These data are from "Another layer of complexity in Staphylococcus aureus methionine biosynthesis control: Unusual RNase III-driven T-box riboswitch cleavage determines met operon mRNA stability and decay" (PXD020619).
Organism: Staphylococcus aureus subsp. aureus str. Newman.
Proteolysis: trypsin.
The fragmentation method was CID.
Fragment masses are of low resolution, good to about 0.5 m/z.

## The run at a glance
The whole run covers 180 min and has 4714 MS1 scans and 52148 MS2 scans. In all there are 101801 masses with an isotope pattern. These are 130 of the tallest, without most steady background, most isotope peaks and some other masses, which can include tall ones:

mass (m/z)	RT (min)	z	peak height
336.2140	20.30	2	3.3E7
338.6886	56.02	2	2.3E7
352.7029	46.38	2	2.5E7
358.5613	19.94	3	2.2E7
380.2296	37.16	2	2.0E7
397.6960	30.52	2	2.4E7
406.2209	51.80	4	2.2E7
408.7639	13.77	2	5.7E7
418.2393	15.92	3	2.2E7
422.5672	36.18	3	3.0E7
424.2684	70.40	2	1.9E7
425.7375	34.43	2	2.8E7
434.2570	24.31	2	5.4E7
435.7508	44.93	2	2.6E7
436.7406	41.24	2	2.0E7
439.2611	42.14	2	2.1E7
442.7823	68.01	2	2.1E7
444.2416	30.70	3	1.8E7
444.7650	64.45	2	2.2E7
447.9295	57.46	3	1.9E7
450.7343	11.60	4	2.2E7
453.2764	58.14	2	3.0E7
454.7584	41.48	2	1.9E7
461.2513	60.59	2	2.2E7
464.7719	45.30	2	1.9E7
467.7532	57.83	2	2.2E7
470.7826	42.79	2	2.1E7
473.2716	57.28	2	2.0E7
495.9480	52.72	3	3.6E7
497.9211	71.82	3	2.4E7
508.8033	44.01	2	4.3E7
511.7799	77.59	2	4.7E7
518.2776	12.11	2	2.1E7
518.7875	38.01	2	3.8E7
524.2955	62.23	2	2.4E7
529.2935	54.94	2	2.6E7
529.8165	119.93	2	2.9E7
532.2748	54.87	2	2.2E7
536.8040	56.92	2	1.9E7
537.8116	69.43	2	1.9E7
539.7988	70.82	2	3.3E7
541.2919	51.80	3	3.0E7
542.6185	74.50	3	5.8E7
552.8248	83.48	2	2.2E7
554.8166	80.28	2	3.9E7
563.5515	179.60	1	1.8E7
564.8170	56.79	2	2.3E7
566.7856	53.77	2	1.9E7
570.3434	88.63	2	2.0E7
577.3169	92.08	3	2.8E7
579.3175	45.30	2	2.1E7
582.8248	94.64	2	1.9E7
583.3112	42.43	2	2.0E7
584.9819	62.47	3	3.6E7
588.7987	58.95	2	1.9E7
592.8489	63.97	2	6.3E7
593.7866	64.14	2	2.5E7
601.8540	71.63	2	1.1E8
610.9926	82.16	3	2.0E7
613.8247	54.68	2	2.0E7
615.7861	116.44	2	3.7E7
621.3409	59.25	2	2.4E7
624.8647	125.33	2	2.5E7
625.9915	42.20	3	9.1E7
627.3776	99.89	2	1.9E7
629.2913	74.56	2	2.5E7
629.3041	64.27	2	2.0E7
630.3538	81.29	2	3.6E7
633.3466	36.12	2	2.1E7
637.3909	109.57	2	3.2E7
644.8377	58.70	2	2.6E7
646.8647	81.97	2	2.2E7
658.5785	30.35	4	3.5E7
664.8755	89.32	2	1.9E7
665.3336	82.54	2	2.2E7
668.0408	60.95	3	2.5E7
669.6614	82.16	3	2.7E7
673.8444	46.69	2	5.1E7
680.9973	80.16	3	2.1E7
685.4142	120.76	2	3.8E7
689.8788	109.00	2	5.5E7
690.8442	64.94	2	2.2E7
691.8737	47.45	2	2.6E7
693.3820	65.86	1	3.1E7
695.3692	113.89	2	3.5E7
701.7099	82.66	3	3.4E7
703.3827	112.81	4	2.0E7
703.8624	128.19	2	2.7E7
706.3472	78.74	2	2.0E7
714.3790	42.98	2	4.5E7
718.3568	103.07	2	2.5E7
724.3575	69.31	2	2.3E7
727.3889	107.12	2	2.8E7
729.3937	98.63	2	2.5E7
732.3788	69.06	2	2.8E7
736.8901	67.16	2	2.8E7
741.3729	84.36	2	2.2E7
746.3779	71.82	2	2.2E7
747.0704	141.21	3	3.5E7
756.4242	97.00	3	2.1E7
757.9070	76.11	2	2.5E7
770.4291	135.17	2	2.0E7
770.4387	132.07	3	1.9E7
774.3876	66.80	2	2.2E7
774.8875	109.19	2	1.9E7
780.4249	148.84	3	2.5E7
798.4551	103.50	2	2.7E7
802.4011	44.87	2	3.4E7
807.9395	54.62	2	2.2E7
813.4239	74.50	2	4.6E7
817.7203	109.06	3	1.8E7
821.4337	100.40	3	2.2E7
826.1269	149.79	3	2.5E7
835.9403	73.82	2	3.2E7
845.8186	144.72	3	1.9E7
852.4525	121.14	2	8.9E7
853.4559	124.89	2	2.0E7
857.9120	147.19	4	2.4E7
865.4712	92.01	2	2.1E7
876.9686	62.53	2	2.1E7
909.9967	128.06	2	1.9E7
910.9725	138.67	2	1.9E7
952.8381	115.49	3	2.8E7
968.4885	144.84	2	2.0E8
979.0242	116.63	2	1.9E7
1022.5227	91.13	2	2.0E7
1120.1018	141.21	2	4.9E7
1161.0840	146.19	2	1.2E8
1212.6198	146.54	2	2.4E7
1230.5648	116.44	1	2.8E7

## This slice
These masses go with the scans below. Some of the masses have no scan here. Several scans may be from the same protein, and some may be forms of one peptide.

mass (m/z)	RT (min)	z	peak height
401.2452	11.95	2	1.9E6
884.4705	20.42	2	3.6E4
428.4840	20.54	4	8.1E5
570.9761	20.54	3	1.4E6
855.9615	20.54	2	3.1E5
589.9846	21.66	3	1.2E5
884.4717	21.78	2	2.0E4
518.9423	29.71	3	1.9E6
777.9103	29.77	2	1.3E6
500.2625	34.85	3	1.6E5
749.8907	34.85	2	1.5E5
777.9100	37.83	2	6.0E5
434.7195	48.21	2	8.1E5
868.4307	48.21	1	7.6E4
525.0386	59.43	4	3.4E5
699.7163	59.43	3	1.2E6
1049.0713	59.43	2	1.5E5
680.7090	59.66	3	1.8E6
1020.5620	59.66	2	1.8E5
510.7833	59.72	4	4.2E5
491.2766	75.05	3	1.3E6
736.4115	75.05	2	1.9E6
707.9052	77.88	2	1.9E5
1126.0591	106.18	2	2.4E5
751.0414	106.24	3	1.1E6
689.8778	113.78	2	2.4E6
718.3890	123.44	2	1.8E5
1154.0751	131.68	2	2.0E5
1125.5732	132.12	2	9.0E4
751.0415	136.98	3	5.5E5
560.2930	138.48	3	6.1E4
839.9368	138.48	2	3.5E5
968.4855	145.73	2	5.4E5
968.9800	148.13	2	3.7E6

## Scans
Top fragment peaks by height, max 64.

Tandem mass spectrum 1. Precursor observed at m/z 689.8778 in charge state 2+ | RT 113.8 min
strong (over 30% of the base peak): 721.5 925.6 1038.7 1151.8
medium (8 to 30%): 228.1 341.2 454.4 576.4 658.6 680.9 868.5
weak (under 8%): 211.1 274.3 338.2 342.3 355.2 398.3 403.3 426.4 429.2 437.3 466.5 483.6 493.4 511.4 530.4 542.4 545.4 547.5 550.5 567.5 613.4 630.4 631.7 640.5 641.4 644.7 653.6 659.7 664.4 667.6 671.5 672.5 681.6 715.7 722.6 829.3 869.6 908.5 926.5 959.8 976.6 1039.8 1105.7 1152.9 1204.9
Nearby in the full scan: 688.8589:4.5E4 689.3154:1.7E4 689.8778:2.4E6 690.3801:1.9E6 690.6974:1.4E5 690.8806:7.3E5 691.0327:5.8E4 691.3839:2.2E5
Matched peaks:
y2 274.3
y3 403.3
y4 550.5
y5 664.4
y6 721.5
y7 868.5
y8 925.6
y9 1038.7
y10 1151.8
y10^2+ 576.4
b2 228.1
b3 341.2
b4 454.4
b5 511.4
b6 658.6
b9 976.6
b10 1105.7
b11 1204.9
y8-NH3 908.5
b2-NH3 211.1
b6-NH3 641.4
a4 426.4
parent-H2O^2+ 680.9
b6 isotope 659.7
y6 isotope 722.6
y7 isotope 869.6
y8 isotope 926.5
y9 isotope 1039.8
y10 isotope 1152.9
Potential peptides:
1. VQLIGFGNFEVR, probability 0.99
Source protein: DNA-binding protein HU (hup, Q99U17)

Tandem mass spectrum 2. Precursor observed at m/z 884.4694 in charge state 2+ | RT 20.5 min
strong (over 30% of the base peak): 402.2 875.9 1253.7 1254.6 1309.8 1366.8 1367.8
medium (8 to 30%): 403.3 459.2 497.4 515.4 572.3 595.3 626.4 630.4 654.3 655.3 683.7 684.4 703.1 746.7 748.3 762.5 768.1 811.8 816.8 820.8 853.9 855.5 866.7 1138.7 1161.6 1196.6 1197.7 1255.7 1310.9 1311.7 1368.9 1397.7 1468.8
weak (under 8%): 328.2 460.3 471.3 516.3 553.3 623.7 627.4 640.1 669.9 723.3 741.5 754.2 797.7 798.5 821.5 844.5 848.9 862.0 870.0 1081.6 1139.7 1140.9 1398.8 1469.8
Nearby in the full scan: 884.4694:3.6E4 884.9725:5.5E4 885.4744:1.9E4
Matched peaks:
y4 402.2
y5 515.4
y6 630.4
b3 328.2
b5 553.3
b6 654.3
b10 1138.7
b11 1253.7
b12 1366.8
b14^2+ 768.1
y5-H2O 497.4
y8-NH3 855.5
a6 626.4
parent-H2O^2+ 875.9
y4 isotope 403.3
y5 isotope 516.3
b10 isotope 1139.7
b11 isotope 1254.6
b12 isotope 1367.8
Potential peptides:
1. GRNPQTGK[Carbamidomethyl]EIDIPASK, probability 0.40
2. GRNPQTGKE[Carbamidomethyl]IDIPASK, probability 0.30
Too few site-determining ions to place the modification firmly.
Source protein: DNA-binding protein HU (hup, Q99U17), if the peptide is right

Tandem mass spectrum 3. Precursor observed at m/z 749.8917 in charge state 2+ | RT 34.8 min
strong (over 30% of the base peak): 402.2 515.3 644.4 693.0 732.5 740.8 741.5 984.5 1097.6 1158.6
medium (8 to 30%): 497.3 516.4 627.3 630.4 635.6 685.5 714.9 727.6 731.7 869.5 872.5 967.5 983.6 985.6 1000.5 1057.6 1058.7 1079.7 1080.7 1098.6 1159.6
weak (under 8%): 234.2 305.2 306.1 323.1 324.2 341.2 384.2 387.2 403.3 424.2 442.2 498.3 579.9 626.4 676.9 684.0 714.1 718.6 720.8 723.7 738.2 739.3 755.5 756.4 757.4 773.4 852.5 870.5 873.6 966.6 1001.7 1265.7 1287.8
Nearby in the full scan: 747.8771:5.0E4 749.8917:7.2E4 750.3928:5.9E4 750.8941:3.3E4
Matched peaks:
y2 234.2
y3 305.2
y4 402.2
y5 515.3
y6 630.4
y8 872.5
y9 1000.5
y10 1057.6
y11 1158.6
y11^2+ 579.9
y12 1287.8
y12^2+ 644.4
y13^2+ 693.0
b3 341.2
b4 442.2
b6 627.3
b7 756.4
b8 869.5
b9 984.5
b10 1097.6
b12 1265.7
y4-H2O 384.2
y5-H2O 497.3
y9-NH3 983.6
y12-H2O^2+ 635.6
b3-H2O 323.1
b4-H2O 424.2
b7-NH3 739.3
b8-NH3 852.5
b9-H2O 966.6
b9-NH3 967.5
b10-H2O 1079.7
parent-H2O^2+ 740.8
y4 isotope 403.3
y5 isotope 516.4
b8 isotope 870.5
y8 isotope 873.6
b9 isotope 985.6
y9 isotope 1001.7
y10 isotope 1058.7
b10 isotope 1098.6
y11 isotope 1159.6
Potential peptides:
1. NPQ[Deamidated]TGKEIDIPASK, probability 0.98
Source protein: DNA-binding protein HU (hup, Q99U17)

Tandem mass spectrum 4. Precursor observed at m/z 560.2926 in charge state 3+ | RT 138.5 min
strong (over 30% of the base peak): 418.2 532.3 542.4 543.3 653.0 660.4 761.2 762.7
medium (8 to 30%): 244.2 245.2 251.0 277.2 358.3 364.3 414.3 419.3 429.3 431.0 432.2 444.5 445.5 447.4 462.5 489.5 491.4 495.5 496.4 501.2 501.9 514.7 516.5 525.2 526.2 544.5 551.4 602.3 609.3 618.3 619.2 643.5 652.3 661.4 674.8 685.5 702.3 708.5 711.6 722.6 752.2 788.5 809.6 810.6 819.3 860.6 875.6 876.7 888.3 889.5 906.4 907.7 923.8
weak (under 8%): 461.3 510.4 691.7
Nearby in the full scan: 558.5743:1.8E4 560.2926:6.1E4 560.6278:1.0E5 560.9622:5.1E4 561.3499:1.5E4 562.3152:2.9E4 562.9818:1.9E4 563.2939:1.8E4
Matched peaks:
y4 418.2
y5 532.3
y6 660.4
y8 860.6
y8^2+ 431.0
y9^2+ 495.5
y11^2+ 618.3
y13^2+ 711.6
y14^2+ 761.2
b6 543.3
b9 906.4
b10^2+ 510.4
b13^2+ 674.8
y4 isotope 419.3
b6 isotope 544.5
y6 isotope 661.4
Potential peptides:
1. SAVDAVFESIQNSLAK, probability 0.99
Source protein: DNA-binding protein HU (hup, Q99U17)

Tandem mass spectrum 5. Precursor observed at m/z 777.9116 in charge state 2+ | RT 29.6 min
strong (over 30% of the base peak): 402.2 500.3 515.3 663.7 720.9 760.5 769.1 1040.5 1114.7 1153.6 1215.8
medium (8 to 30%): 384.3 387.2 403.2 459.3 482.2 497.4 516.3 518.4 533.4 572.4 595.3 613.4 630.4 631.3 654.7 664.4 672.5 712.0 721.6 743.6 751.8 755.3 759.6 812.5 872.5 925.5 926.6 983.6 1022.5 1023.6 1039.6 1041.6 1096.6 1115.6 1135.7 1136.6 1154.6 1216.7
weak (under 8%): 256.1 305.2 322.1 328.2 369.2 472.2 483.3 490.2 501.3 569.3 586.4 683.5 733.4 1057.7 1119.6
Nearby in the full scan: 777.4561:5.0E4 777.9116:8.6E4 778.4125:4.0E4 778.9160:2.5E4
Compared with scan 3, the neutral mass is about 56.04 Da heavier. Recurring here: scan 3's y3, y4, y5, y6 and y8. Shifted by that mass: that scan's b6 to 683.5, b7 to 812.5, b8 to 925.5, b9 to 1040.5, b10 to 1153.6.
Matched peaks:
y3 305.2
y4 402.2
y5 515.3
y6 630.4
y7 743.6
y8 872.5
y9 1057.7
y10 1114.7
y11 1215.8
y12^2+ 672.5
y13^2+ 720.9
b6 683.5
b7 812.5
b8 925.5
b9 1040.5
b10 1153.6
y4-H2O 384.3
y5-H2O 497.4
y6-NH3 613.4
y9-H2O 1039.6
b3-H2O 322.1
b9-H2O 1022.5
b9-NH3 1023.6
b10-NH3 1136.6
parent-H2O^2+ 769.1
y4 isotope 403.2
y5 isotope 516.3
b8 isotope 926.6
b9 isotope 1041.6
y10 isotope 1115.6
b10 isotope 1154.6
y11 isotope 1216.7
Potential peptides:
1. NPQTGK[Carbamidomethyl]EIDIPASK, probability 0.75
Source protein: DNA-binding protein HU (hup, Q99U17), if the peptide is right

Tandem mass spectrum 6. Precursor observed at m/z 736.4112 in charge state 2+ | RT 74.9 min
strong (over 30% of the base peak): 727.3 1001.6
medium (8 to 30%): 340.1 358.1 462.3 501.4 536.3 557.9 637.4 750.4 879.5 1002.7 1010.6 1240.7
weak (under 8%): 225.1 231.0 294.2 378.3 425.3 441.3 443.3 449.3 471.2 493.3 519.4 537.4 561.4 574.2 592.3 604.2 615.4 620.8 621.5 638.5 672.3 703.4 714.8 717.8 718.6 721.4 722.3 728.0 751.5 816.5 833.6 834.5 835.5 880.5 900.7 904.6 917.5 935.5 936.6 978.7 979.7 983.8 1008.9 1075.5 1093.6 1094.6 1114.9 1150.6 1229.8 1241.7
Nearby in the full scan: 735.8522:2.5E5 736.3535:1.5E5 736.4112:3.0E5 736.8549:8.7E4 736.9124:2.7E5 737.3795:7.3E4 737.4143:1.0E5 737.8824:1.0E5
Matched peaks:
y2 294.2
y4 462.3
y5 561.4
y7 833.6
y8 904.6
y9 1001.6
y9^2+ 501.4
y10^2+ 557.9
y11 1229.8
b3 358.1
b4 471.2
b9 1010.6
y7-NH3 816.5
b2-H2O 225.1
b3-H2O 340.1
b6-H2O 621.5
a4 443.3
parent-H2O^2+ 727.3
y9 isotope 1002.7
Potential peptides:
1. EIDIPASK[Carbamidomethyl]VPAFK, probability 0.70
Source protein: DNA-binding protein HU (hup, Q99U17), if the peptide is right

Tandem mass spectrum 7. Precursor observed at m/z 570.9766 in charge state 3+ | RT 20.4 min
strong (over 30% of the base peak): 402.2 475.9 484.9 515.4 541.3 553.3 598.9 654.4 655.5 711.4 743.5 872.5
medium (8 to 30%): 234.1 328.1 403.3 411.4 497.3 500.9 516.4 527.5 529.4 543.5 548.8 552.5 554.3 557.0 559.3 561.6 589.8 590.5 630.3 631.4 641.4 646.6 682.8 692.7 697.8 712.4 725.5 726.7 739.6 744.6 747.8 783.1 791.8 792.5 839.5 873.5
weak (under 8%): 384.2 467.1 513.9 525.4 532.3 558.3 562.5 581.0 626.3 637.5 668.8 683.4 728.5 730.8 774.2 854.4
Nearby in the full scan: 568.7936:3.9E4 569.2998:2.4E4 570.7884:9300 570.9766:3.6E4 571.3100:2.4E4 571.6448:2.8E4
Relative to scan 3, this peptide measures about 212.14 Da heavier. Recurring here: scan 3's y2, y4, y5, y6, y8 and y13^2+. Moved by the same mass: that scan's b3 to 553.3 (b5 here), b4 to 654.4 (b6 here), b6 to 839.5 (b8 here).
Matched peaks:
y2 234.1
y4 402.2
y5 515.4
y6 630.3
y7 743.5
y8 872.5
y9^2+ 500.9
y10^2+ 529.4
y13^2+ 692.7
b3 328.1
b5 553.3
b6 654.4
b7 711.4
b8 839.5
b9^2+ 484.9
b10^2+ 541.3
b11^2+ 598.9
b12^2+ 655.5
b14^2+ 739.6
b15^2+ 783.1
y4-H2O 384.2
y5-H2O 497.3
y8-H2O 854.4
b8-H2O^2+ 411.4
b9-H2O^2+ 475.9
y4 isotope 403.3
y5 isotope 516.4
b5 isotope 554.3
y6 isotope 631.4
b7 isotope 712.4
y7 isotope 744.6
y8 isotope 873.5
Potential peptides:
1. GRNPQTGKEIDIPASK, probability 0.99
Source protein: DNA-binding protein HU (hup, Q99U17)

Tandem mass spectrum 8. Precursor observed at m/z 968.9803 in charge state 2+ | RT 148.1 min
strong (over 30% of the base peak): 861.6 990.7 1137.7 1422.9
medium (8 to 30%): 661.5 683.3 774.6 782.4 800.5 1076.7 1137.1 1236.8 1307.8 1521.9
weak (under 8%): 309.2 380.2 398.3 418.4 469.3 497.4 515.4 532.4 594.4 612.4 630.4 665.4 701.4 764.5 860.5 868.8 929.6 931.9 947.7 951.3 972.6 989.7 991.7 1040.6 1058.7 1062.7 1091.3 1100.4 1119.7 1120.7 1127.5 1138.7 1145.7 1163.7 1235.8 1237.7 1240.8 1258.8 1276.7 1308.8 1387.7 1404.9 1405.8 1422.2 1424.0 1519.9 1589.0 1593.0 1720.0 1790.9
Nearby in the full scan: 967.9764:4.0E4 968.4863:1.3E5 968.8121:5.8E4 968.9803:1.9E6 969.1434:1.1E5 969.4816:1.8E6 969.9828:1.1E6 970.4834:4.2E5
Matched peaks:
y4 418.4
y5 532.4
y6 661.5
y7 774.6
y8 861.6
y9 990.7
y10 1137.7
y11 1236.8
y12 1307.8
y13 1422.9
y14 1521.9
y15 1593.0
b7 630.4
b8 701.4
b9 800.5
b10 947.7
b11 1076.7
b12 1163.7
b13 1276.7
b15 1519.9
b18 1790.9
y9-H2O 972.6
y10-H2O 1119.7
y10-NH3 1120.7
y13-H2O 1404.9
b5-H2O 398.3
b6-H2O 497.4
b7-H2O 612.4
b8-H2O 683.3
b9-H2O 782.4
b10-H2O 929.6
b11-H2O 1058.7
b12-H2O 1145.7
b13-H2O 1258.8
b14-H2O 1387.7
b16-H2O 1589.0
y9 isotope 991.7
y10 isotope 1138.7
y11 isotope 1237.7
y12 isotope 1308.8
y13 isotope 1424.0
Potential peptides:
1. EAGSAVDAVFESIQ[Deamidated]NSLAK, probability 0.80
2. EAGSAVDAVFESIQN[Deamidated]SLAK, probability 0.15
Too few site-determining ions to place the modification firmly.
Source protein: DNA-binding protein HU (hup, Q99U17)

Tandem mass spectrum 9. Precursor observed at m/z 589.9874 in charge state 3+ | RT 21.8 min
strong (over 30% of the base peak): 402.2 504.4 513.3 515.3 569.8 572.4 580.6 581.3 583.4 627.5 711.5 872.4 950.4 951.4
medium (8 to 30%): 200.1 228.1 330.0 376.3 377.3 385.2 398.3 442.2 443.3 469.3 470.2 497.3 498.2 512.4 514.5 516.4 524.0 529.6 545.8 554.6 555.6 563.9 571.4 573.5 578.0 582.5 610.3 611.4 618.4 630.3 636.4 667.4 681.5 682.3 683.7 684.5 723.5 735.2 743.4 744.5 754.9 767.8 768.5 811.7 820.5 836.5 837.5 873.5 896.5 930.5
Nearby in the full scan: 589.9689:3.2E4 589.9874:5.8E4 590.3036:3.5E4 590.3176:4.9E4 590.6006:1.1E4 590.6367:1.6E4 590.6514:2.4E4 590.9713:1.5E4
Matched peaks:
y4 402.2
y5 515.3
y6 630.3
y7 743.4
y8 872.4
y10^2+ 529.6
b5 610.3
b6 711.5
b8 896.5
b9^2+ 513.3
b10^2+ 569.8
b11^2+ 627.5
b14^2+ 767.8
b15^2+ 811.7
y5-H2O 497.3
b9-H2O^2+ 504.4
b11-H2O^2+ 618.4
b13-H2O^2+ 723.5
y5 isotope 516.4
b5 isotope 611.4
y7 isotope 744.5
y8 isotope 873.5
Potential peptides:
1. [Carbamidomethyl]-GRNPQTGKEIDIPASK, probability 0.35
Source protein: DNA-binding protein HU (hup, Q99U17), if the peptide is right

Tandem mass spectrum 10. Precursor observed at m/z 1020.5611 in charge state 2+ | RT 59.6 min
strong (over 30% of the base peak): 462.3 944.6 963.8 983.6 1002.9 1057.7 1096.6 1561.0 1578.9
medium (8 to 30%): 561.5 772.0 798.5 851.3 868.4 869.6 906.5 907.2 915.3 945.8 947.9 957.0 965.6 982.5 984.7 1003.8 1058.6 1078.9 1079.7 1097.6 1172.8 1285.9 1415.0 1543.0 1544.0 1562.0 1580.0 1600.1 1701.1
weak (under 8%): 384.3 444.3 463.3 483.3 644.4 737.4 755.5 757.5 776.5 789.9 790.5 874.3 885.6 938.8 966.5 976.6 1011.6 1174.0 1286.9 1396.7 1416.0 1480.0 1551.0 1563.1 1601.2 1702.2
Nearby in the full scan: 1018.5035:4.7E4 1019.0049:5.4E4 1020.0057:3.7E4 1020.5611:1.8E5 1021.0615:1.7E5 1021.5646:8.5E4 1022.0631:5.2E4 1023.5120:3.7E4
Compared with scan 3, this peptide measures about 541.34 Da heavier. Shifted by that mass, divided by the ion's charge: scan 3's b4 to 983.6 (b9 here), y12^2+ to 915.3 (y17^2+ here), y13^2+ to 963.8 (y18^2+ here).
Matched peaks:
y4 462.3
y5 561.5
y7 776.5
y9 944.6
y10 1057.7
y11 1172.8
y12 1285.9
y13 1415.0
y14 1543.0
y14^2+ 772.0
y15 1600.1
y16 1701.1
y17^2+ 915.3
y18^2+ 963.8
b7 755.5
b8 868.4
b9 983.6
b10 1096.6
b14 1480.0
b15 1578.9
y4-H2O 444.3
y13-H2O 1396.7
b7-H2O 737.4
b9-H2O 965.6
b10-NH3 1079.7
b15-H2O 1561.0
a15 1551.0
y16^2+ or b8-NH3 851.3
parent-H2O^2+ 1011.6
y4 isotope 463.3
b8 isotope 869.6
y9 isotope 945.8
b9 isotope 984.7
y10 isotope 1058.6
b10 isotope 1097.6
y11 isotope 1174.0
y12 isotope 1286.9
y13 isotope 1416.0
y14 isotope 1544.0
b15-H2O isotope 1562.0
b15 isotope 1580.0
y15 isotope 1601.2
y16 isotope 1702.2
Potential peptides:
1. NPQTGKEIDIPASKVPAFK, probability 0.99
Source protein: DNA-binding protein HU (hup, Q99U17)

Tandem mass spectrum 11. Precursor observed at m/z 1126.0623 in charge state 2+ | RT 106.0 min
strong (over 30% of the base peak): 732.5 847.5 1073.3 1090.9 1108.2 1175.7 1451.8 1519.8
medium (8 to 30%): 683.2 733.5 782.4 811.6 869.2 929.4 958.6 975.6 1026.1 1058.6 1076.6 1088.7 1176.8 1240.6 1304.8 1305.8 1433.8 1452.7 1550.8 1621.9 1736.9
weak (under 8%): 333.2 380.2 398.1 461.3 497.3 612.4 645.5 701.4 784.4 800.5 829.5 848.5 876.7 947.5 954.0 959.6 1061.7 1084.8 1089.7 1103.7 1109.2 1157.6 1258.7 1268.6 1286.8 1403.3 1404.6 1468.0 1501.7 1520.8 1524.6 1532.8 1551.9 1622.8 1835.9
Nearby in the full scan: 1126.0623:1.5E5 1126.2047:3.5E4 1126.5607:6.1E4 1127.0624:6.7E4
Matched peaks:
y3 333.2
y4 461.3
y6 645.5
y7 732.5
y8 847.5
y9 975.6
y10 1088.7
y11 1175.7
y12 1304.8
y13 1451.8
y14 1550.8
y15 1621.9
y15^2+ 811.6
y16 1736.9
y16^2+ 869.2
y17 1835.9
y18^2+ 954.0
y20^2+ 1026.1
y21^2+ 1061.7
b8 701.4
b9 800.5
b10 947.5
b11 1076.6
b15 1519.8
y8-H2O 829.5
y9-NH3 958.6
y11-H2O 1157.6
y12-H2O 1286.8
y13-H2O 1433.8
y14-H2O 1532.8
b5-H2O 398.1
b6-H2O 497.3
b7-H2O 612.4
b8-H2O 683.2
b9-H2O 782.4
b10-H2O 929.4
b11-H2O 1058.6
b13-H2O 1258.7
b15-H2O 1501.7
y7 isotope 733.5
y8 isotope 848.5
y9-NH3 isotope 959.6
y10 isotope 1089.7
y11 isotope 1176.8
y12 isotope 1305.8
y13 isotope 1452.7
b15 isotope 1520.8
y14 isotope 1551.9
y15 isotope 1622.8
Potential peptides:
1. EAGSAVDAVFESIQN[Deamidated]SLAKGEK, probability 0.99
Source protein: DNA-binding protein HU (hup, Q99U17)

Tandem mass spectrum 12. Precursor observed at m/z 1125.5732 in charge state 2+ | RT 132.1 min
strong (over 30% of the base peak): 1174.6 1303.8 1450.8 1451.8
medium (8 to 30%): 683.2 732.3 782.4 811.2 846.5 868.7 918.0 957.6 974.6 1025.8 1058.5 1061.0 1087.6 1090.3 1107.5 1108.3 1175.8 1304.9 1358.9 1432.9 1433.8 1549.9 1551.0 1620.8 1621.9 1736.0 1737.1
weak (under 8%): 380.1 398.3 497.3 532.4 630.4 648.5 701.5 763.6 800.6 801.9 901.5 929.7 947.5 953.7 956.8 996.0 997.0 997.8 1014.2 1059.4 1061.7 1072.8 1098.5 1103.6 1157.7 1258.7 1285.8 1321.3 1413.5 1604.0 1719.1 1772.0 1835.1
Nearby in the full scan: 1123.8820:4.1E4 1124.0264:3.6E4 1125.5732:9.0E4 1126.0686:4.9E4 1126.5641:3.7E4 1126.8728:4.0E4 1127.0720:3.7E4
Relative to scan 11, this peptide measures about 0.98 Da lighter. Shared peaks include that scan's b8, b9, b10, y7, y15^2+, y18^2+ and y20^2+.
Matched peaks:
y5 532.4
y7 732.3
y8 846.5
y9 974.6
y10 1087.6
y11 1174.6
y12 1303.8
y13 1450.8
y14 1549.9
y15 1620.8
y15^2+ 811.2
y16 1736.0
y16^2+ 868.7
y17 1835.1
y17^2+ 918.0
y18^2+ 953.7
y20^2+ 1025.8
y21^2+ 1061.0
b7 630.4
b8 701.5
b9 800.6
b10 947.5
y9-NH3 957.6
y11-NH3 1157.7
y12-H2O 1285.8
y13-H2O 1432.9
y13-NH3 1433.8
b5-H2O 398.3
b6-H2O 497.3
b8-H2O 683.2
b9-H2O 782.4
b11-H2O 1058.5
b13-H2O 1258.7
b18-H2O 1772.0
b11-H2O isotope 1059.4
y11 isotope 1175.8
y12 isotope 1304.9
y13 isotope 1451.8
y14 isotope 1551.0
y15 isotope 1621.9
y16 isotope 1737.1
Potential peptides:
1. EAGSAVDAVFESIQNSLAKGEK, probability 0.90
Source protein: DNA-binding protein HU (hup, Q99U17)

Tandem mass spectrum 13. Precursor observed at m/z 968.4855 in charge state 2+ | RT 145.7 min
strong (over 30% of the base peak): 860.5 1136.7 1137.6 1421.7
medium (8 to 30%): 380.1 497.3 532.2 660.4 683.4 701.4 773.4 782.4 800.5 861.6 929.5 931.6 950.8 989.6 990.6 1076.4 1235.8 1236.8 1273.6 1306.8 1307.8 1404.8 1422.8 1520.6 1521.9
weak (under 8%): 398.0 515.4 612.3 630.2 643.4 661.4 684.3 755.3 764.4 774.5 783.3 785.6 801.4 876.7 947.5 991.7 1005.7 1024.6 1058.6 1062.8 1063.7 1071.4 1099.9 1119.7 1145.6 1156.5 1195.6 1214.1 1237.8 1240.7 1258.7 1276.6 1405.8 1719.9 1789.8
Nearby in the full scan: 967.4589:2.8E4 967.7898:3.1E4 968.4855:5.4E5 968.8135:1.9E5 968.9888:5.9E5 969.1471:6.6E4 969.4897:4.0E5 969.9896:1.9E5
Compared with scan 4, the neutral mass is about 257.10 Da heavier. Shared peaks include scan 4's y5, y6 and y8. Moved by the same mass: that scan's b6 to 800.5 (b9 here).
Matched peaks:
y5 532.2
y6 660.4
y7 773.4
y8 860.5
y9 989.6
y10 1136.7
y11 1235.8
y12 1306.8
y13 1421.7
y14 1520.6
b7 630.2
b8 701.4
b9 800.5
b10 947.5
b11 1076.4
b13 1276.6
b14 1404.8
b18 1789.8
y6-NH3 643.4
y10-NH3 1119.7
b6-H2O 497.3
b7-H2O 612.3
b8-H2O 683.4
b9-H2O 782.4
b10-H2O 929.5
b11-H2O 1058.6
b12-H2O 1145.6
b13-H2O 1258.7
b8-H2O isotope 684.3
y7 isotope 774.5
b9-H2O isotope 783.3
b9 isotope 801.4
y8 isotope 861.6
y9 isotope 990.6
y10 isotope 1137.6
y11 isotope 1236.8
y12 isotope 1307.8
b14 isotope 1405.8
y13 isotope 1422.8
Potential peptides:
1. EAGSAVDAVFESIQNSLAK, probability 0.99
Source protein: DNA-binding protein HU (hup, Q99U17)

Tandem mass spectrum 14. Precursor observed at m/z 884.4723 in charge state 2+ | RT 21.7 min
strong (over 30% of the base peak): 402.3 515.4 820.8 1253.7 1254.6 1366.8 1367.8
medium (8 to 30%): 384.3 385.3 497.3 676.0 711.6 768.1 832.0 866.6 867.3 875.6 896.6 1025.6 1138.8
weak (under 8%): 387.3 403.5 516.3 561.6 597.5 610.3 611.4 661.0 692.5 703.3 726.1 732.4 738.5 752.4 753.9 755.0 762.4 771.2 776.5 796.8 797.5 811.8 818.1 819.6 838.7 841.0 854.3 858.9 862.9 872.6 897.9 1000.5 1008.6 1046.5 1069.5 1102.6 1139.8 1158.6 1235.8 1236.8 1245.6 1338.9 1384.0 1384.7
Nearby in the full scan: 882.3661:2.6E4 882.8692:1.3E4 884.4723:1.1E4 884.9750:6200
Relative to scan 7, this peptide measures about 57.02 Da heavier. The peaks in common include scan 7's y4, y5, y8 and y13^2+. Moved by the same mass, divided by the ion's charge: scan 7's b3 to 385.3, b5 to 610.3, b6 to 711.6, b8 to 896.6, b14^2+ to 768.1.
Matched peaks:
y4 402.3
y5 515.4
y8 872.6
y11 1158.6
y13^2+ 692.5
b3 385.3
b5 610.3
b6 711.6
b8 896.6
b9 1025.6
b10 1138.8
b11 1253.7
b12 1366.8
b14^2+ 768.1
y4-H2O 384.3
y5-H2O 497.3
b9-NH3 1008.6
b11-H2O 1235.8
parent-H2O^2+ 875.6
y4 isotope 403.5
y5 isotope 516.3
b10 isotope 1139.8
b11-H2O isotope 1236.8
b11 isotope 1254.6
b12 isotope 1367.8
Potential peptides:
1. [Carbamidomethyl]-GRNPQTGKEIDIPASK, probability 0.60
Source protein: DNA-binding protein HU (hup, Q99U17), if the peptide is right

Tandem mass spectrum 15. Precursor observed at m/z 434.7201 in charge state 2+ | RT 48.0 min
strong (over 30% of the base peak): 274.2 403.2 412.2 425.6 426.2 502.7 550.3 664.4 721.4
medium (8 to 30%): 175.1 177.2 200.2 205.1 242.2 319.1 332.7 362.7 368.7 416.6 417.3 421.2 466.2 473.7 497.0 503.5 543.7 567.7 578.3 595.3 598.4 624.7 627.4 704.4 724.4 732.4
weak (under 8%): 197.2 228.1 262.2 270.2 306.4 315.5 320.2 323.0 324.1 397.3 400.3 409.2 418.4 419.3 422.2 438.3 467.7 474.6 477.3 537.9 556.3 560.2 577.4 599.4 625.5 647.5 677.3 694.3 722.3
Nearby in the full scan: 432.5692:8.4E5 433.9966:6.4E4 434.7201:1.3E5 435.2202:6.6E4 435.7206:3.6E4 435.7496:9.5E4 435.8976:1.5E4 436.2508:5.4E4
Relative to scan 1, the neutral mass is about 510.32 Da lighter. Recurring here: scan 1's y2, y3, y4, y5 and y6. Moved by the same mass: that scan's b9 to 466.2 (b4 here), b10 to 595.3 (b5 here), b11 to 694.3 (b6 here).
Matched peaks:
y1 175.1
y2 274.2
y3 403.2
y4 550.3
y5 664.4
y5^2+ 332.7
y6 721.4
b2 205.1
b3 319.1
b4 466.2
b5 595.3
b6 694.3
y6-NH3 704.4
b5-NH3 578.3
b6-NH3 677.3
a2 177.2
parent-H2O^2+ 425.6
y6 isotope 722.3
Potential peptides:
1. FGNFEVR, probability 0.99
Source protein: DNA-binding protein HU (hup, Q99U17)

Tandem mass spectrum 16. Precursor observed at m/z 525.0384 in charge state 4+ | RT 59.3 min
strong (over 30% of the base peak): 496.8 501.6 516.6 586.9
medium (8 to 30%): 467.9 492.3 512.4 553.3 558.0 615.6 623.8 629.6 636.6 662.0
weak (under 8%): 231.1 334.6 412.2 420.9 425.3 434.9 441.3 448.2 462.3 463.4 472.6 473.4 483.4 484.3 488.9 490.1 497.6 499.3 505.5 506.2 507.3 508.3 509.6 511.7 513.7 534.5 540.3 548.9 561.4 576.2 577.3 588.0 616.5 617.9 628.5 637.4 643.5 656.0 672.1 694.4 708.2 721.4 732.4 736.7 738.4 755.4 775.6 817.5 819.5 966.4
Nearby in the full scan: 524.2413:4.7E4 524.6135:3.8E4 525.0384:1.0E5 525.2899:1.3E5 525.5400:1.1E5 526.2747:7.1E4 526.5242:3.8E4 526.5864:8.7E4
Against scan 10, the neutral mass is about 57.02 Da heavier. Recurring here: that scan's b7, y4 and y5.
Matched peaks:
y4 462.3
y5 561.4
y9^2+ 501.6
y10^2+ 558.0
y11^2+ 615.6
y12^2+ 672.1
y15^3+ 553.3
y16^3+ 586.9
y17^3+ 629.6
y18^3+ 662.0
b4 441.3
b7 755.4
b7-NH3 738.4
b9^2+ or y9-H2O^2+ 492.3
Potential peptides:
1. NPQTGKEIDIPASK[Carbamidomethyl]VPAFK, probability 0.65
Source protein: DNA-binding protein HU (hup, Q99U17), if the peptide is right

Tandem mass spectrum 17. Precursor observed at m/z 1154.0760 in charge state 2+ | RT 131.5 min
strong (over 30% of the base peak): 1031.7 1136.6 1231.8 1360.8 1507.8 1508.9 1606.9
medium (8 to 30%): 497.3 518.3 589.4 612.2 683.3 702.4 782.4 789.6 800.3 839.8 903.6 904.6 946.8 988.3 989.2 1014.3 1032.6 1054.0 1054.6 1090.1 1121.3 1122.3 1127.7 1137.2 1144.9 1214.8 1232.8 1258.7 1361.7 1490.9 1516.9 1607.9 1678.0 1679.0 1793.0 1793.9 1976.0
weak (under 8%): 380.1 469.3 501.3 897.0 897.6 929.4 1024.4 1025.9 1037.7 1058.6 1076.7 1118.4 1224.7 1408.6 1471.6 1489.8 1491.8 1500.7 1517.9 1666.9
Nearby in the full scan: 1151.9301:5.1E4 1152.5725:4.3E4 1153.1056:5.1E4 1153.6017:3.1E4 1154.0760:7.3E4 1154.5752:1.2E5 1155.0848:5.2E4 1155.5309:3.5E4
Compared with scan 12, this peptide measures about 57.01 Da heavier. Moved by the same mass: that scan's y5 to 589.4, y7 to 789.6, y8 to 903.6, y9 to 1031.7, y11 to 1231.8.
Matched peaks:
y4 518.3
y5 589.4
y6 702.4
y7 789.6
y8 903.6
y9 1031.7
y11 1231.8
y12 1360.8
y13 1507.8
y14 1606.9
y15 1678.0
y15^2+ 839.8
y16 1793.0
y16^2+ 897.0
y17^2+ 946.8
y19^2+ 1025.9
y20^2+ 1054.0
b11 1076.7
b19^2+ 988.3
y4-NH3 501.3
y10-NH3 1127.7
y11-NH3 1214.8
y13-H2O 1489.8
b6-H2O 497.3
b8-H2O 683.3
b9-H2O 782.4
b11-H2O 1058.6
b13-H2O 1258.7
b15-H2O 1500.7
y13-NH3 or a15 1490.9
y8 isotope 904.6
y9 isotope 1032.6
y11 isotope 1232.8
y12 isotope 1361.7
y13 isotope 1508.9
y14 isotope 1607.9
y15 isotope 1679.0
y16 isotope 1793.9
Potential peptides:
1. EAGSAVDAVFESIQNSLAK[Carbamidomethyl]GEK, probability 0.50
2. EAGSAVDAVFESIQNSLAKGE[Carbamidomethyl]K, probability 0.20
Too few site-determining ions to place the modification firmly.
Source protein: DNA-binding protein HU (hup, Q99U17), if the peptide is right

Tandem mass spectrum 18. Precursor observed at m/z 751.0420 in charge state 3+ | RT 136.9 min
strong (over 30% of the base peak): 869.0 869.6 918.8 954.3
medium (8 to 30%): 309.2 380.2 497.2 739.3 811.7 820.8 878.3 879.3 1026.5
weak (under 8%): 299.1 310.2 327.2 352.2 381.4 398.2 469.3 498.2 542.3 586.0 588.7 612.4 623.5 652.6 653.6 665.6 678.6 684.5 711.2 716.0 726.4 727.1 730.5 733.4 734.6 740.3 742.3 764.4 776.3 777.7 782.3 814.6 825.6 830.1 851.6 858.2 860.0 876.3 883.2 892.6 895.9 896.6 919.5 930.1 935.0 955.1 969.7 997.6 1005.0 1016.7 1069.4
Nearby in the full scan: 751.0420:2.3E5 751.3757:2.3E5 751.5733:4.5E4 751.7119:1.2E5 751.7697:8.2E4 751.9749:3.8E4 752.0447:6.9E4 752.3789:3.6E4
The same neutral mass as scan 11, at another charge, but 31 min later. Recurring here: scan 11's y15^2+, y16^2+, y18^2+ and y20^2+.
Matched peaks:
y13^2+ 726.4
y15^2+ 811.7
y16^2+ 869.0
y17^2+ 918.8
y18^2+ 954.3
y19^2+ 997.6
y20^2+ 1026.5
b18^2+ 895.9
b4-H2O 327.2
b5-H2O 398.2
b6-H2O 497.2
b6-H2O isotope 498.2
Potential peptides:
1. EAGSAVDAVFESIQN[Deamidated]SLAKGEK, probability 0.50
2. EAGSAVDAVFESIQ[Deamidated]NSLAKGEK, probability 0.25
Too few site-determining ions to place the modification firmly.
Source protein: DNA-binding protein HU (hup, Q99U17), if the peptide is right

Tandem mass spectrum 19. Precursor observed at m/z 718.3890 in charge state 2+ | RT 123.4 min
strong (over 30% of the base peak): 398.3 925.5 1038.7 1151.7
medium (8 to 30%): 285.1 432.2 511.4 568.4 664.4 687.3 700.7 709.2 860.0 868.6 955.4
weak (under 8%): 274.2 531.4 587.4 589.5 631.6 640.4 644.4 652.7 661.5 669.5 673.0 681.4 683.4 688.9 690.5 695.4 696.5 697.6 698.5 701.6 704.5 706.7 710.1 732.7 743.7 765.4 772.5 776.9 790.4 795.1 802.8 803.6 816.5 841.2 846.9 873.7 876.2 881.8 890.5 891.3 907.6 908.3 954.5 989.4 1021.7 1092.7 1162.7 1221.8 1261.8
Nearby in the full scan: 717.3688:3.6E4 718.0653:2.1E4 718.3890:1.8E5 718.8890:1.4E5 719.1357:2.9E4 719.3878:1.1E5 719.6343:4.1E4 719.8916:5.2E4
Relative to scan 1, the neutral mass is about 57.02 Da heavier. Recurring here: that scan's y2, y5, y8, y9 and y10. Moved by the same mass: that scan's b2 to 285.1, b3 to 398.3, b4 to 511.4, b5 to 568.4, b10 to 1162.7.
Matched peaks:
y2 274.2
y5 664.4
y8 925.5
y9 1038.7
y10 1151.7
y11^2+ 640.4
b2 285.1
b3 398.3
b4 511.4
b5 568.4
b7 772.5
b10 1162.7
y8-H2O 907.6
y7 or b8-H2O 868.6
parent-H2O^2+ 709.2
Potential peptides:
1. [Carbamidomethyl]-VQLIGFGNFEVR, probability 0.90
Source protein: DNA-binding protein HU (hup, Q99U17)

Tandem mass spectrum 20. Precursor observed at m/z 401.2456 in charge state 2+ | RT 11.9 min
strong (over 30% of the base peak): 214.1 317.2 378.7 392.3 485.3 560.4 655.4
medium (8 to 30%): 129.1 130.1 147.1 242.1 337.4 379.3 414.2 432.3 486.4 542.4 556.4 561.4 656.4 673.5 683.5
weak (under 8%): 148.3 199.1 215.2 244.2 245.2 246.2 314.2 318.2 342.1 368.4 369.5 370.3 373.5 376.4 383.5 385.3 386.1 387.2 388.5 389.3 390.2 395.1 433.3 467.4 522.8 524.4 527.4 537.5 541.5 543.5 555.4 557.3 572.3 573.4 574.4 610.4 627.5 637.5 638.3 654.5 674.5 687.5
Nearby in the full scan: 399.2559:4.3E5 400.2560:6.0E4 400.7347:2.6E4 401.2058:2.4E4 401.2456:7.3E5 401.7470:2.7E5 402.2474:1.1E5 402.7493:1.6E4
Matched peaks:
y1 147.1
y2 246.2
y3 317.2
y4 432.3
y5 560.4
y6 673.5
y6^2+ 337.4
b1 129.1
b2 242.1
b4 485.3
b5 556.4
b6 655.4
y1-NH3 130.1
y4-H2O 414.2
y5-H2O 542.4
b6-H2O 637.5
a2 214.1
parent-H2O^2+ 392.3
y4 isotope 433.3
b4 isotope 486.4
y5-H2O isotope 543.5
b5 isotope 557.3
y5 isotope 561.4
y6 isotope 674.5
Potential peptides:
1. [Carbamidomethyl]-ALKDAVK, probability 0.85
Source protein: DNA-binding protein HU (hup, Q99U17)

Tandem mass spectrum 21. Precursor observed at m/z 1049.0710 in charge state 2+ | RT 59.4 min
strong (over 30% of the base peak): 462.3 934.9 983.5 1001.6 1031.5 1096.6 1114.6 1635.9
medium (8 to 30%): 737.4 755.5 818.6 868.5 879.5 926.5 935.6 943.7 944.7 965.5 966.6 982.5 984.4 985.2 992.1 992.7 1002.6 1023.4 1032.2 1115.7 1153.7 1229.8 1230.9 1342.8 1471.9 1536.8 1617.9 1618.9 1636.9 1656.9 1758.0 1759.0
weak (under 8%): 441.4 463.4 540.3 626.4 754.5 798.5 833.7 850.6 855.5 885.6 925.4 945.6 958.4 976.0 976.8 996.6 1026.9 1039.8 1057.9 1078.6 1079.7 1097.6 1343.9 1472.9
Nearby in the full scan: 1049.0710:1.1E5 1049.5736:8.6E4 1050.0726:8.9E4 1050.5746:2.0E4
Relative to scan 10, this peptide measures about 57.02 Da heavier. Shared peaks include scan 10's b7, b8, b9, b10 and y4. Shifted by that mass: that scan's b14 to 1536.8, b15 to 1635.9, y7 to 833.7, y9 to 1001.6, y10 to 1114.6.
Matched peaks:
y4 462.3
y7 833.7
y9 1001.6
y10 1114.6
y11 1229.8
y12 1342.8
y13 1471.9
y15 1656.9
y16 1758.0
y16^2+ 879.5
y17^2+ 943.7
y18^2+ 992.1
b4 441.4
b6 626.4
b7 755.5
b8 868.5
b9 983.5
b10 1096.6
b14 1536.8
b15 1635.9
b15^2+ 818.6
b18^2+ 976.0
b7-H2O 737.4
b8-H2O 850.6
b9-H2O 965.5
b10-H2O 1078.6
b15-H2O 1617.9
b15-NH3 1618.9
y4 isotope 463.4
b9 isotope 984.4
y9 isotope 1002.6
y10 isotope 1115.7
y11 isotope 1230.9
y12 isotope 1343.9
y13 isotope 1472.9
b15 isotope 1636.9
y16 isotope 1759.0
Potential peptides:
1. NPQTGKEIDIPASK[Carbamidomethyl]VPAFK, probability 0.70
Source protein: DNA-binding protein HU (hup, Q99U17), if the peptide is right

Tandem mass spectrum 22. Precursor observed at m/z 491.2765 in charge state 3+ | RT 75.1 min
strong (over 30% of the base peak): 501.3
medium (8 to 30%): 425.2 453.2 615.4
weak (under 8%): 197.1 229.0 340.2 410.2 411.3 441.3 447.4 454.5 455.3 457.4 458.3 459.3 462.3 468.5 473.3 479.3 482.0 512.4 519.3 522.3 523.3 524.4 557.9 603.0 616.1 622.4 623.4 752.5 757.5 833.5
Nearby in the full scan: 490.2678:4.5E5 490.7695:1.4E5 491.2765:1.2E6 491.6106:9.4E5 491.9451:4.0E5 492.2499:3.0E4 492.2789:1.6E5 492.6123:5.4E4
Matched peaks:
y4 462.3
y9^2+ 501.3
y10^2+ 557.9
y11^2+ 615.4
b4-H2O or y8^2+ 453.2
Potential peptides:
1. EIDIPASK[Carbamidomethyl]VPAFK, probability 0.55
2. EIDIPASKVPAFK[Carbamidomethyl], probability 0.10
Too few site-determining ions to place the modification firmly.
Source protein: DNA-binding protein HU (hup, Q99U17), if the peptide is right

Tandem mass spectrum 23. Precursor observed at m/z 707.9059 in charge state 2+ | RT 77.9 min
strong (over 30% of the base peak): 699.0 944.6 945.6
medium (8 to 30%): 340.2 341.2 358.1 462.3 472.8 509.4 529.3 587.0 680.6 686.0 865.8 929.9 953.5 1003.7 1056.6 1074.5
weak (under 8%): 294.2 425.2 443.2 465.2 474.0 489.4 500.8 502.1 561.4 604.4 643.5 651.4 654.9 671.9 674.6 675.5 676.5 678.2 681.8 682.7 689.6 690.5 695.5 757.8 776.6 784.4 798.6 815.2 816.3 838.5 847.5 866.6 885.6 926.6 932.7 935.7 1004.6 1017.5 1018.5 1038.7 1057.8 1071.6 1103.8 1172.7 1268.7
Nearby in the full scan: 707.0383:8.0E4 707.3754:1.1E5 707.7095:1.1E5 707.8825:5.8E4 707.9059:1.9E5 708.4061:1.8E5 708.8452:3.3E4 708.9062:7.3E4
Compared with scan 10, the neutral mass is about 625.31 Da lighter. Shared peaks include scan 10's y4, y5, y7, y9 and y11. Moved by the same mass: that scan's b9 to 358.1 (b3 here), b15 to 953.5 (b9 here).
Matched peaks:
y2 294.2
y4 462.3
y5 561.4
y6 689.6
y7 776.6
y8 847.5
y9 944.6
y9^2+ 472.8
y10^2+ 529.3
y11 1172.7
y11^2+ 587.0
y12^2+ 643.5
b3 358.1
b9 953.5
y9-H2O 926.6
b3-H2O 340.2
a4 443.2
parent-H2O^2+ 699.0
y9 isotope 945.6
Potential peptides:
1. EIDIPASKVPAFK, probability 0.90
Source protein: DNA-binding protein HU (hup, Q99U17)

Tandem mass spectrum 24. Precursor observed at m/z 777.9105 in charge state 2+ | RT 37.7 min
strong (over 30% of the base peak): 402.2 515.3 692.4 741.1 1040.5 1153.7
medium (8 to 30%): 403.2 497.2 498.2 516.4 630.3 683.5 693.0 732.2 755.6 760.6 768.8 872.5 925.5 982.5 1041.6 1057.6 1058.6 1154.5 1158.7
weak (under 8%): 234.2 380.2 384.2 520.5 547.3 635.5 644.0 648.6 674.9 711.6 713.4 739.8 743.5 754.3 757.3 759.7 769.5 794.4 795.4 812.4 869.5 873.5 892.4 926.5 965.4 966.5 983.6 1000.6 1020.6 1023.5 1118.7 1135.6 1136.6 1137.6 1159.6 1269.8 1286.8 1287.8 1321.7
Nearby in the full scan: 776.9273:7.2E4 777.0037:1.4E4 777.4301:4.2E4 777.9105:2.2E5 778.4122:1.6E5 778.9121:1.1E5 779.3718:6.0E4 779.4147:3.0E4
Compared with scan 3, this peptide measures about 56.04 Da heavier. Recurring here: that scan's y4, y5, y6, y8, y9, y10, y11 and y12^2+. Moved by the same mass: scan 3's b4 to 498.2, b7 to 812.4, b8 to 925.5, b9 to 1040.5, b10 to 1153.7.
Matched peaks:
y2 234.2
y4 402.2
y5 515.3
y6 630.3
y7 743.5
y8 872.5
y9 1000.6
y10 1057.6
y11 1158.7
y12 1286.8
y12^2+ 644.0
y13^2+ 692.4
b4 498.2
b7 812.4
b8 925.5
b9 1040.5
b10 1153.7
b12 1321.7
y4-H2O 384.2
y5-H2O 497.2
y9-H2O 982.5
b3-NH3 380.2
b7-H2O 794.4
b9-NH3 1023.5
b10-H2O 1135.6
b10-NH3 1136.6
b6 or y13-H2O^2+ 683.5
parent-H2O^2+ 768.8
y4 isotope 403.2
y5 isotope 516.4
y8 isotope 873.5
b8 isotope 926.5
b9 isotope 1041.6
y10 isotope 1058.6
b10-NH3 isotope 1137.6
b10 isotope 1154.5
y11 isotope 1159.6
Potential peptides:
1. [Carbamidomethyl]-NPQTGKEIDIPASK, probability 0.85
Source protein: DNA-binding protein HU (hup, Q99U17)

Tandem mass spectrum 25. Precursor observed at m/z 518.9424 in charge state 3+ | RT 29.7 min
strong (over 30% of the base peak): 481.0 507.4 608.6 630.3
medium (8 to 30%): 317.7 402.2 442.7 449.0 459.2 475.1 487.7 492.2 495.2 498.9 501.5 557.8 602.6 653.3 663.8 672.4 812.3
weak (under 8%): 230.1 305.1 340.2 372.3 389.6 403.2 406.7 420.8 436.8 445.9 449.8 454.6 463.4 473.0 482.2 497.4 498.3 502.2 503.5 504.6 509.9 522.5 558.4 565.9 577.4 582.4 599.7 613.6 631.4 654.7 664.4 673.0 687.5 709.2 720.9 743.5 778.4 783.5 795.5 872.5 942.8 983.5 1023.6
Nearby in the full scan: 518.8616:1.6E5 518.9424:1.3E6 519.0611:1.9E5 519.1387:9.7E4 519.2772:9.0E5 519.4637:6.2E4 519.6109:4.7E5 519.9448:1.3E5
The same neutral mass as scan 24, in a different charge state, but 8 min earlier. A modification may sit on another residue here, which would move the fragments between the two sites. Recurring here: scan 24's b7, y4, y6, y7 and y8.
Matched peaks:
y3 305.1
y4 402.2
y6 630.3
y7 743.5
y8 872.5
y8^2+ 436.8
y10^2+ 557.8
y11^2+ 608.6
y12^2+ 672.4
y12^3+ 449.0
y13^2+ 720.9
y13^3+ 481.0
b3 340.2
b7 812.3
b7^2+ 406.7
b8^2+ 463.4
b10^2+ 577.4
y5-H2O 497.4
y12-NH3^2+ or y12-H2O^2+ 663.8
y4 isotope 403.2
y6 isotope 631.4
Potential peptides:
1. NPQTGK[Carbamidomethyl]EIDIPASK, probability 0.70
Source protein: DNA-binding protein HU (hup, Q99U17), if the peptide is right

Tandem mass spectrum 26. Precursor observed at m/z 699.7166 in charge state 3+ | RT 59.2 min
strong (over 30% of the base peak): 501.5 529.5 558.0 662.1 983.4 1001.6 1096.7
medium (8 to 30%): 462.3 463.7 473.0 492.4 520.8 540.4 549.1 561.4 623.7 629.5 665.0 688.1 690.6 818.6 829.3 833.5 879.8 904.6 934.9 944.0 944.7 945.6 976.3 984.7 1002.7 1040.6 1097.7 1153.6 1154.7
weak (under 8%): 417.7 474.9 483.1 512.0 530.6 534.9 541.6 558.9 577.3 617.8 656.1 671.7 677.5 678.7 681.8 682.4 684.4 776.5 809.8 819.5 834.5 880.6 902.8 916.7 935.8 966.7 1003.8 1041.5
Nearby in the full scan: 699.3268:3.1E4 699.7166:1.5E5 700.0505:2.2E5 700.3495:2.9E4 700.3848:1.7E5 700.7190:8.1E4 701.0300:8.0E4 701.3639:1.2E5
Relative to scan 10, the neutral mass is about 57.02 Da heavier. Recurring here: that scan's b9, b10, y4 and y5. Shifted by that mass, divided by the ion's charge: scan 10's y7 to 833.5, y9 to 1001.6, y17^2+ to 944.0.
Matched peaks:
y4 462.3
y5 561.4
y7 833.5
y8 904.6
y9 1001.6
y9^2+ 501.5
y10^2+ 558.0
y15^2+ 829.3
y16^2+ 879.8
y17^2+ 944.0
y17^3+ 629.5
y18^3+ 662.1
b9 983.4
b10 1096.7
b15^2+ 818.6
b17^2+ 902.8
b18^2+ 976.3
b9^2+ or y9-H2O^2+ 492.4
b10^2+ or y10-H2O^2+ 549.1
y7 isotope 834.5
y9 isotope 1002.7
b10 isotope 1097.7
Potential peptides:
1. NPQTGKEIDIPASK[Carbamidomethyl]VPAFK, probability 0.70
Source protein: DNA-binding protein HU (hup, Q99U17), if the peptide is right

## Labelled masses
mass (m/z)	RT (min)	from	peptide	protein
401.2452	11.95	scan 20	[Carbamidomethyl]-ALKDAVK	hup
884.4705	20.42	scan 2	GRNPQTGK[Carbamidomethyl]EIDIPASK (only a guess)	hup, if the peptide is right
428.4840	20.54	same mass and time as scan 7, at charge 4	GRNPQTGKEIDIPASK	hup
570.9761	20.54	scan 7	GRNPQTGKEIDIPASK	hup
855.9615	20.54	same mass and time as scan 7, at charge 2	GRNPQTGKEIDIPASK	hup
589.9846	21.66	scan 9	[Carbamidomethyl]-GRNPQTGKEIDIPASK (only a guess)	hup, if the peptide is right
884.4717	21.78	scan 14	[Carbamidomethyl]-GRNPQTGKEIDIPASK (uncertain)	hup, if the peptide is right
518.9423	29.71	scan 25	NPQTGK[Carbamidomethyl]EIDIPASK (uncertain)	hup, if the peptide is right
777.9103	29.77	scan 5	NPQTGK[Carbamidomethyl]EIDIPASK (uncertain)	hup, if the peptide is right
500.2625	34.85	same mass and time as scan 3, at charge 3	NPQ[Deamidated]TGKEIDIPASK	hup
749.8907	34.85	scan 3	NPQ[Deamidated]TGKEIDIPASK	hup
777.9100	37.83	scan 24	[Carbamidomethyl]-NPQTGKEIDIPASK	hup
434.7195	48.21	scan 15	FGNFEVR	hup
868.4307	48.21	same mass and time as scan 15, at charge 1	FGNFEVR	hup
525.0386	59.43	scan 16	NPQTGKEIDIPASK[Carbamidomethyl]VPAFK (uncertain)	hup, if the peptide is right
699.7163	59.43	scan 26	NPQTGKEIDIPASK[Carbamidomethyl]VPAFK (uncertain)	hup, if the peptide is right
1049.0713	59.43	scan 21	NPQTGKEIDIPASK[Carbamidomethyl]VPAFK (uncertain)	hup, if the peptide is right
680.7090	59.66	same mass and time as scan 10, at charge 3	NPQTGKEIDIPASKVPAFK	hup
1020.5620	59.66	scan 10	NPQTGKEIDIPASKVPAFK	hup
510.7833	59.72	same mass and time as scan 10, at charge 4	NPQTGKEIDIPASKVPAFK	hup
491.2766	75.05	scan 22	EIDIPASK[Carbamidomethyl]VPAFK (uncertain)	hup, if the peptide is right
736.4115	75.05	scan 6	EIDIPASK[Carbamidomethyl]VPAFK (uncertain)	hup, if the peptide is right
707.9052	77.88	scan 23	EIDIPASKVPAFK	hup
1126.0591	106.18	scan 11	EAGSAVDAVFESIQN[Deamidated]SLAKGEK	hup
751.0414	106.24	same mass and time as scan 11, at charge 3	EAGSAVDAVFESIQN[Deamidated]SLAKGEK	hup
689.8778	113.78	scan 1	VQLIGFGNFEVR	hup
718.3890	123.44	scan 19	[Carbamidomethyl]-VQLIGFGNFEVR	hup
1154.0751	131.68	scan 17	EAGSAVDAVFESIQNSLAK[Carbamidomethyl]GEK (uncertain)	hup, if the peptide is right
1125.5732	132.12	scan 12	EAGSAVDAVFESIQNSLAKGEK	hup
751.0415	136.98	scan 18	EAGSAVDAVFESIQN[Deamidated]SLAKGEK (uncertain)	hup, if the peptide is right
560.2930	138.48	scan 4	SAVDAVFESIQNSLAK	hup
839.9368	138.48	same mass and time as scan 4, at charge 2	SAVDAVFESIQNSLAK	hup
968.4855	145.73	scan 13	EAGSAVDAVFESIQNSLAK	hup
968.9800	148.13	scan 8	EAGSAVDAVFESIQ[Deamidated]NSLAK (site uncertain)	hup

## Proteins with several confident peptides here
- Scans 1, 3, 4, 7, 8, 10, 11, 12, 13, 15, 19, 20, 23 and 24: 10 peptides of DNA-binding protein HU (hup, Q99U17). These scans cover residues 20-53, 60-80 and 84-90 of its 90 residues. Scans 2, 5, 6, 9, 14, 16, 17, 18, 21, 22, 25 and 26 may belong here too.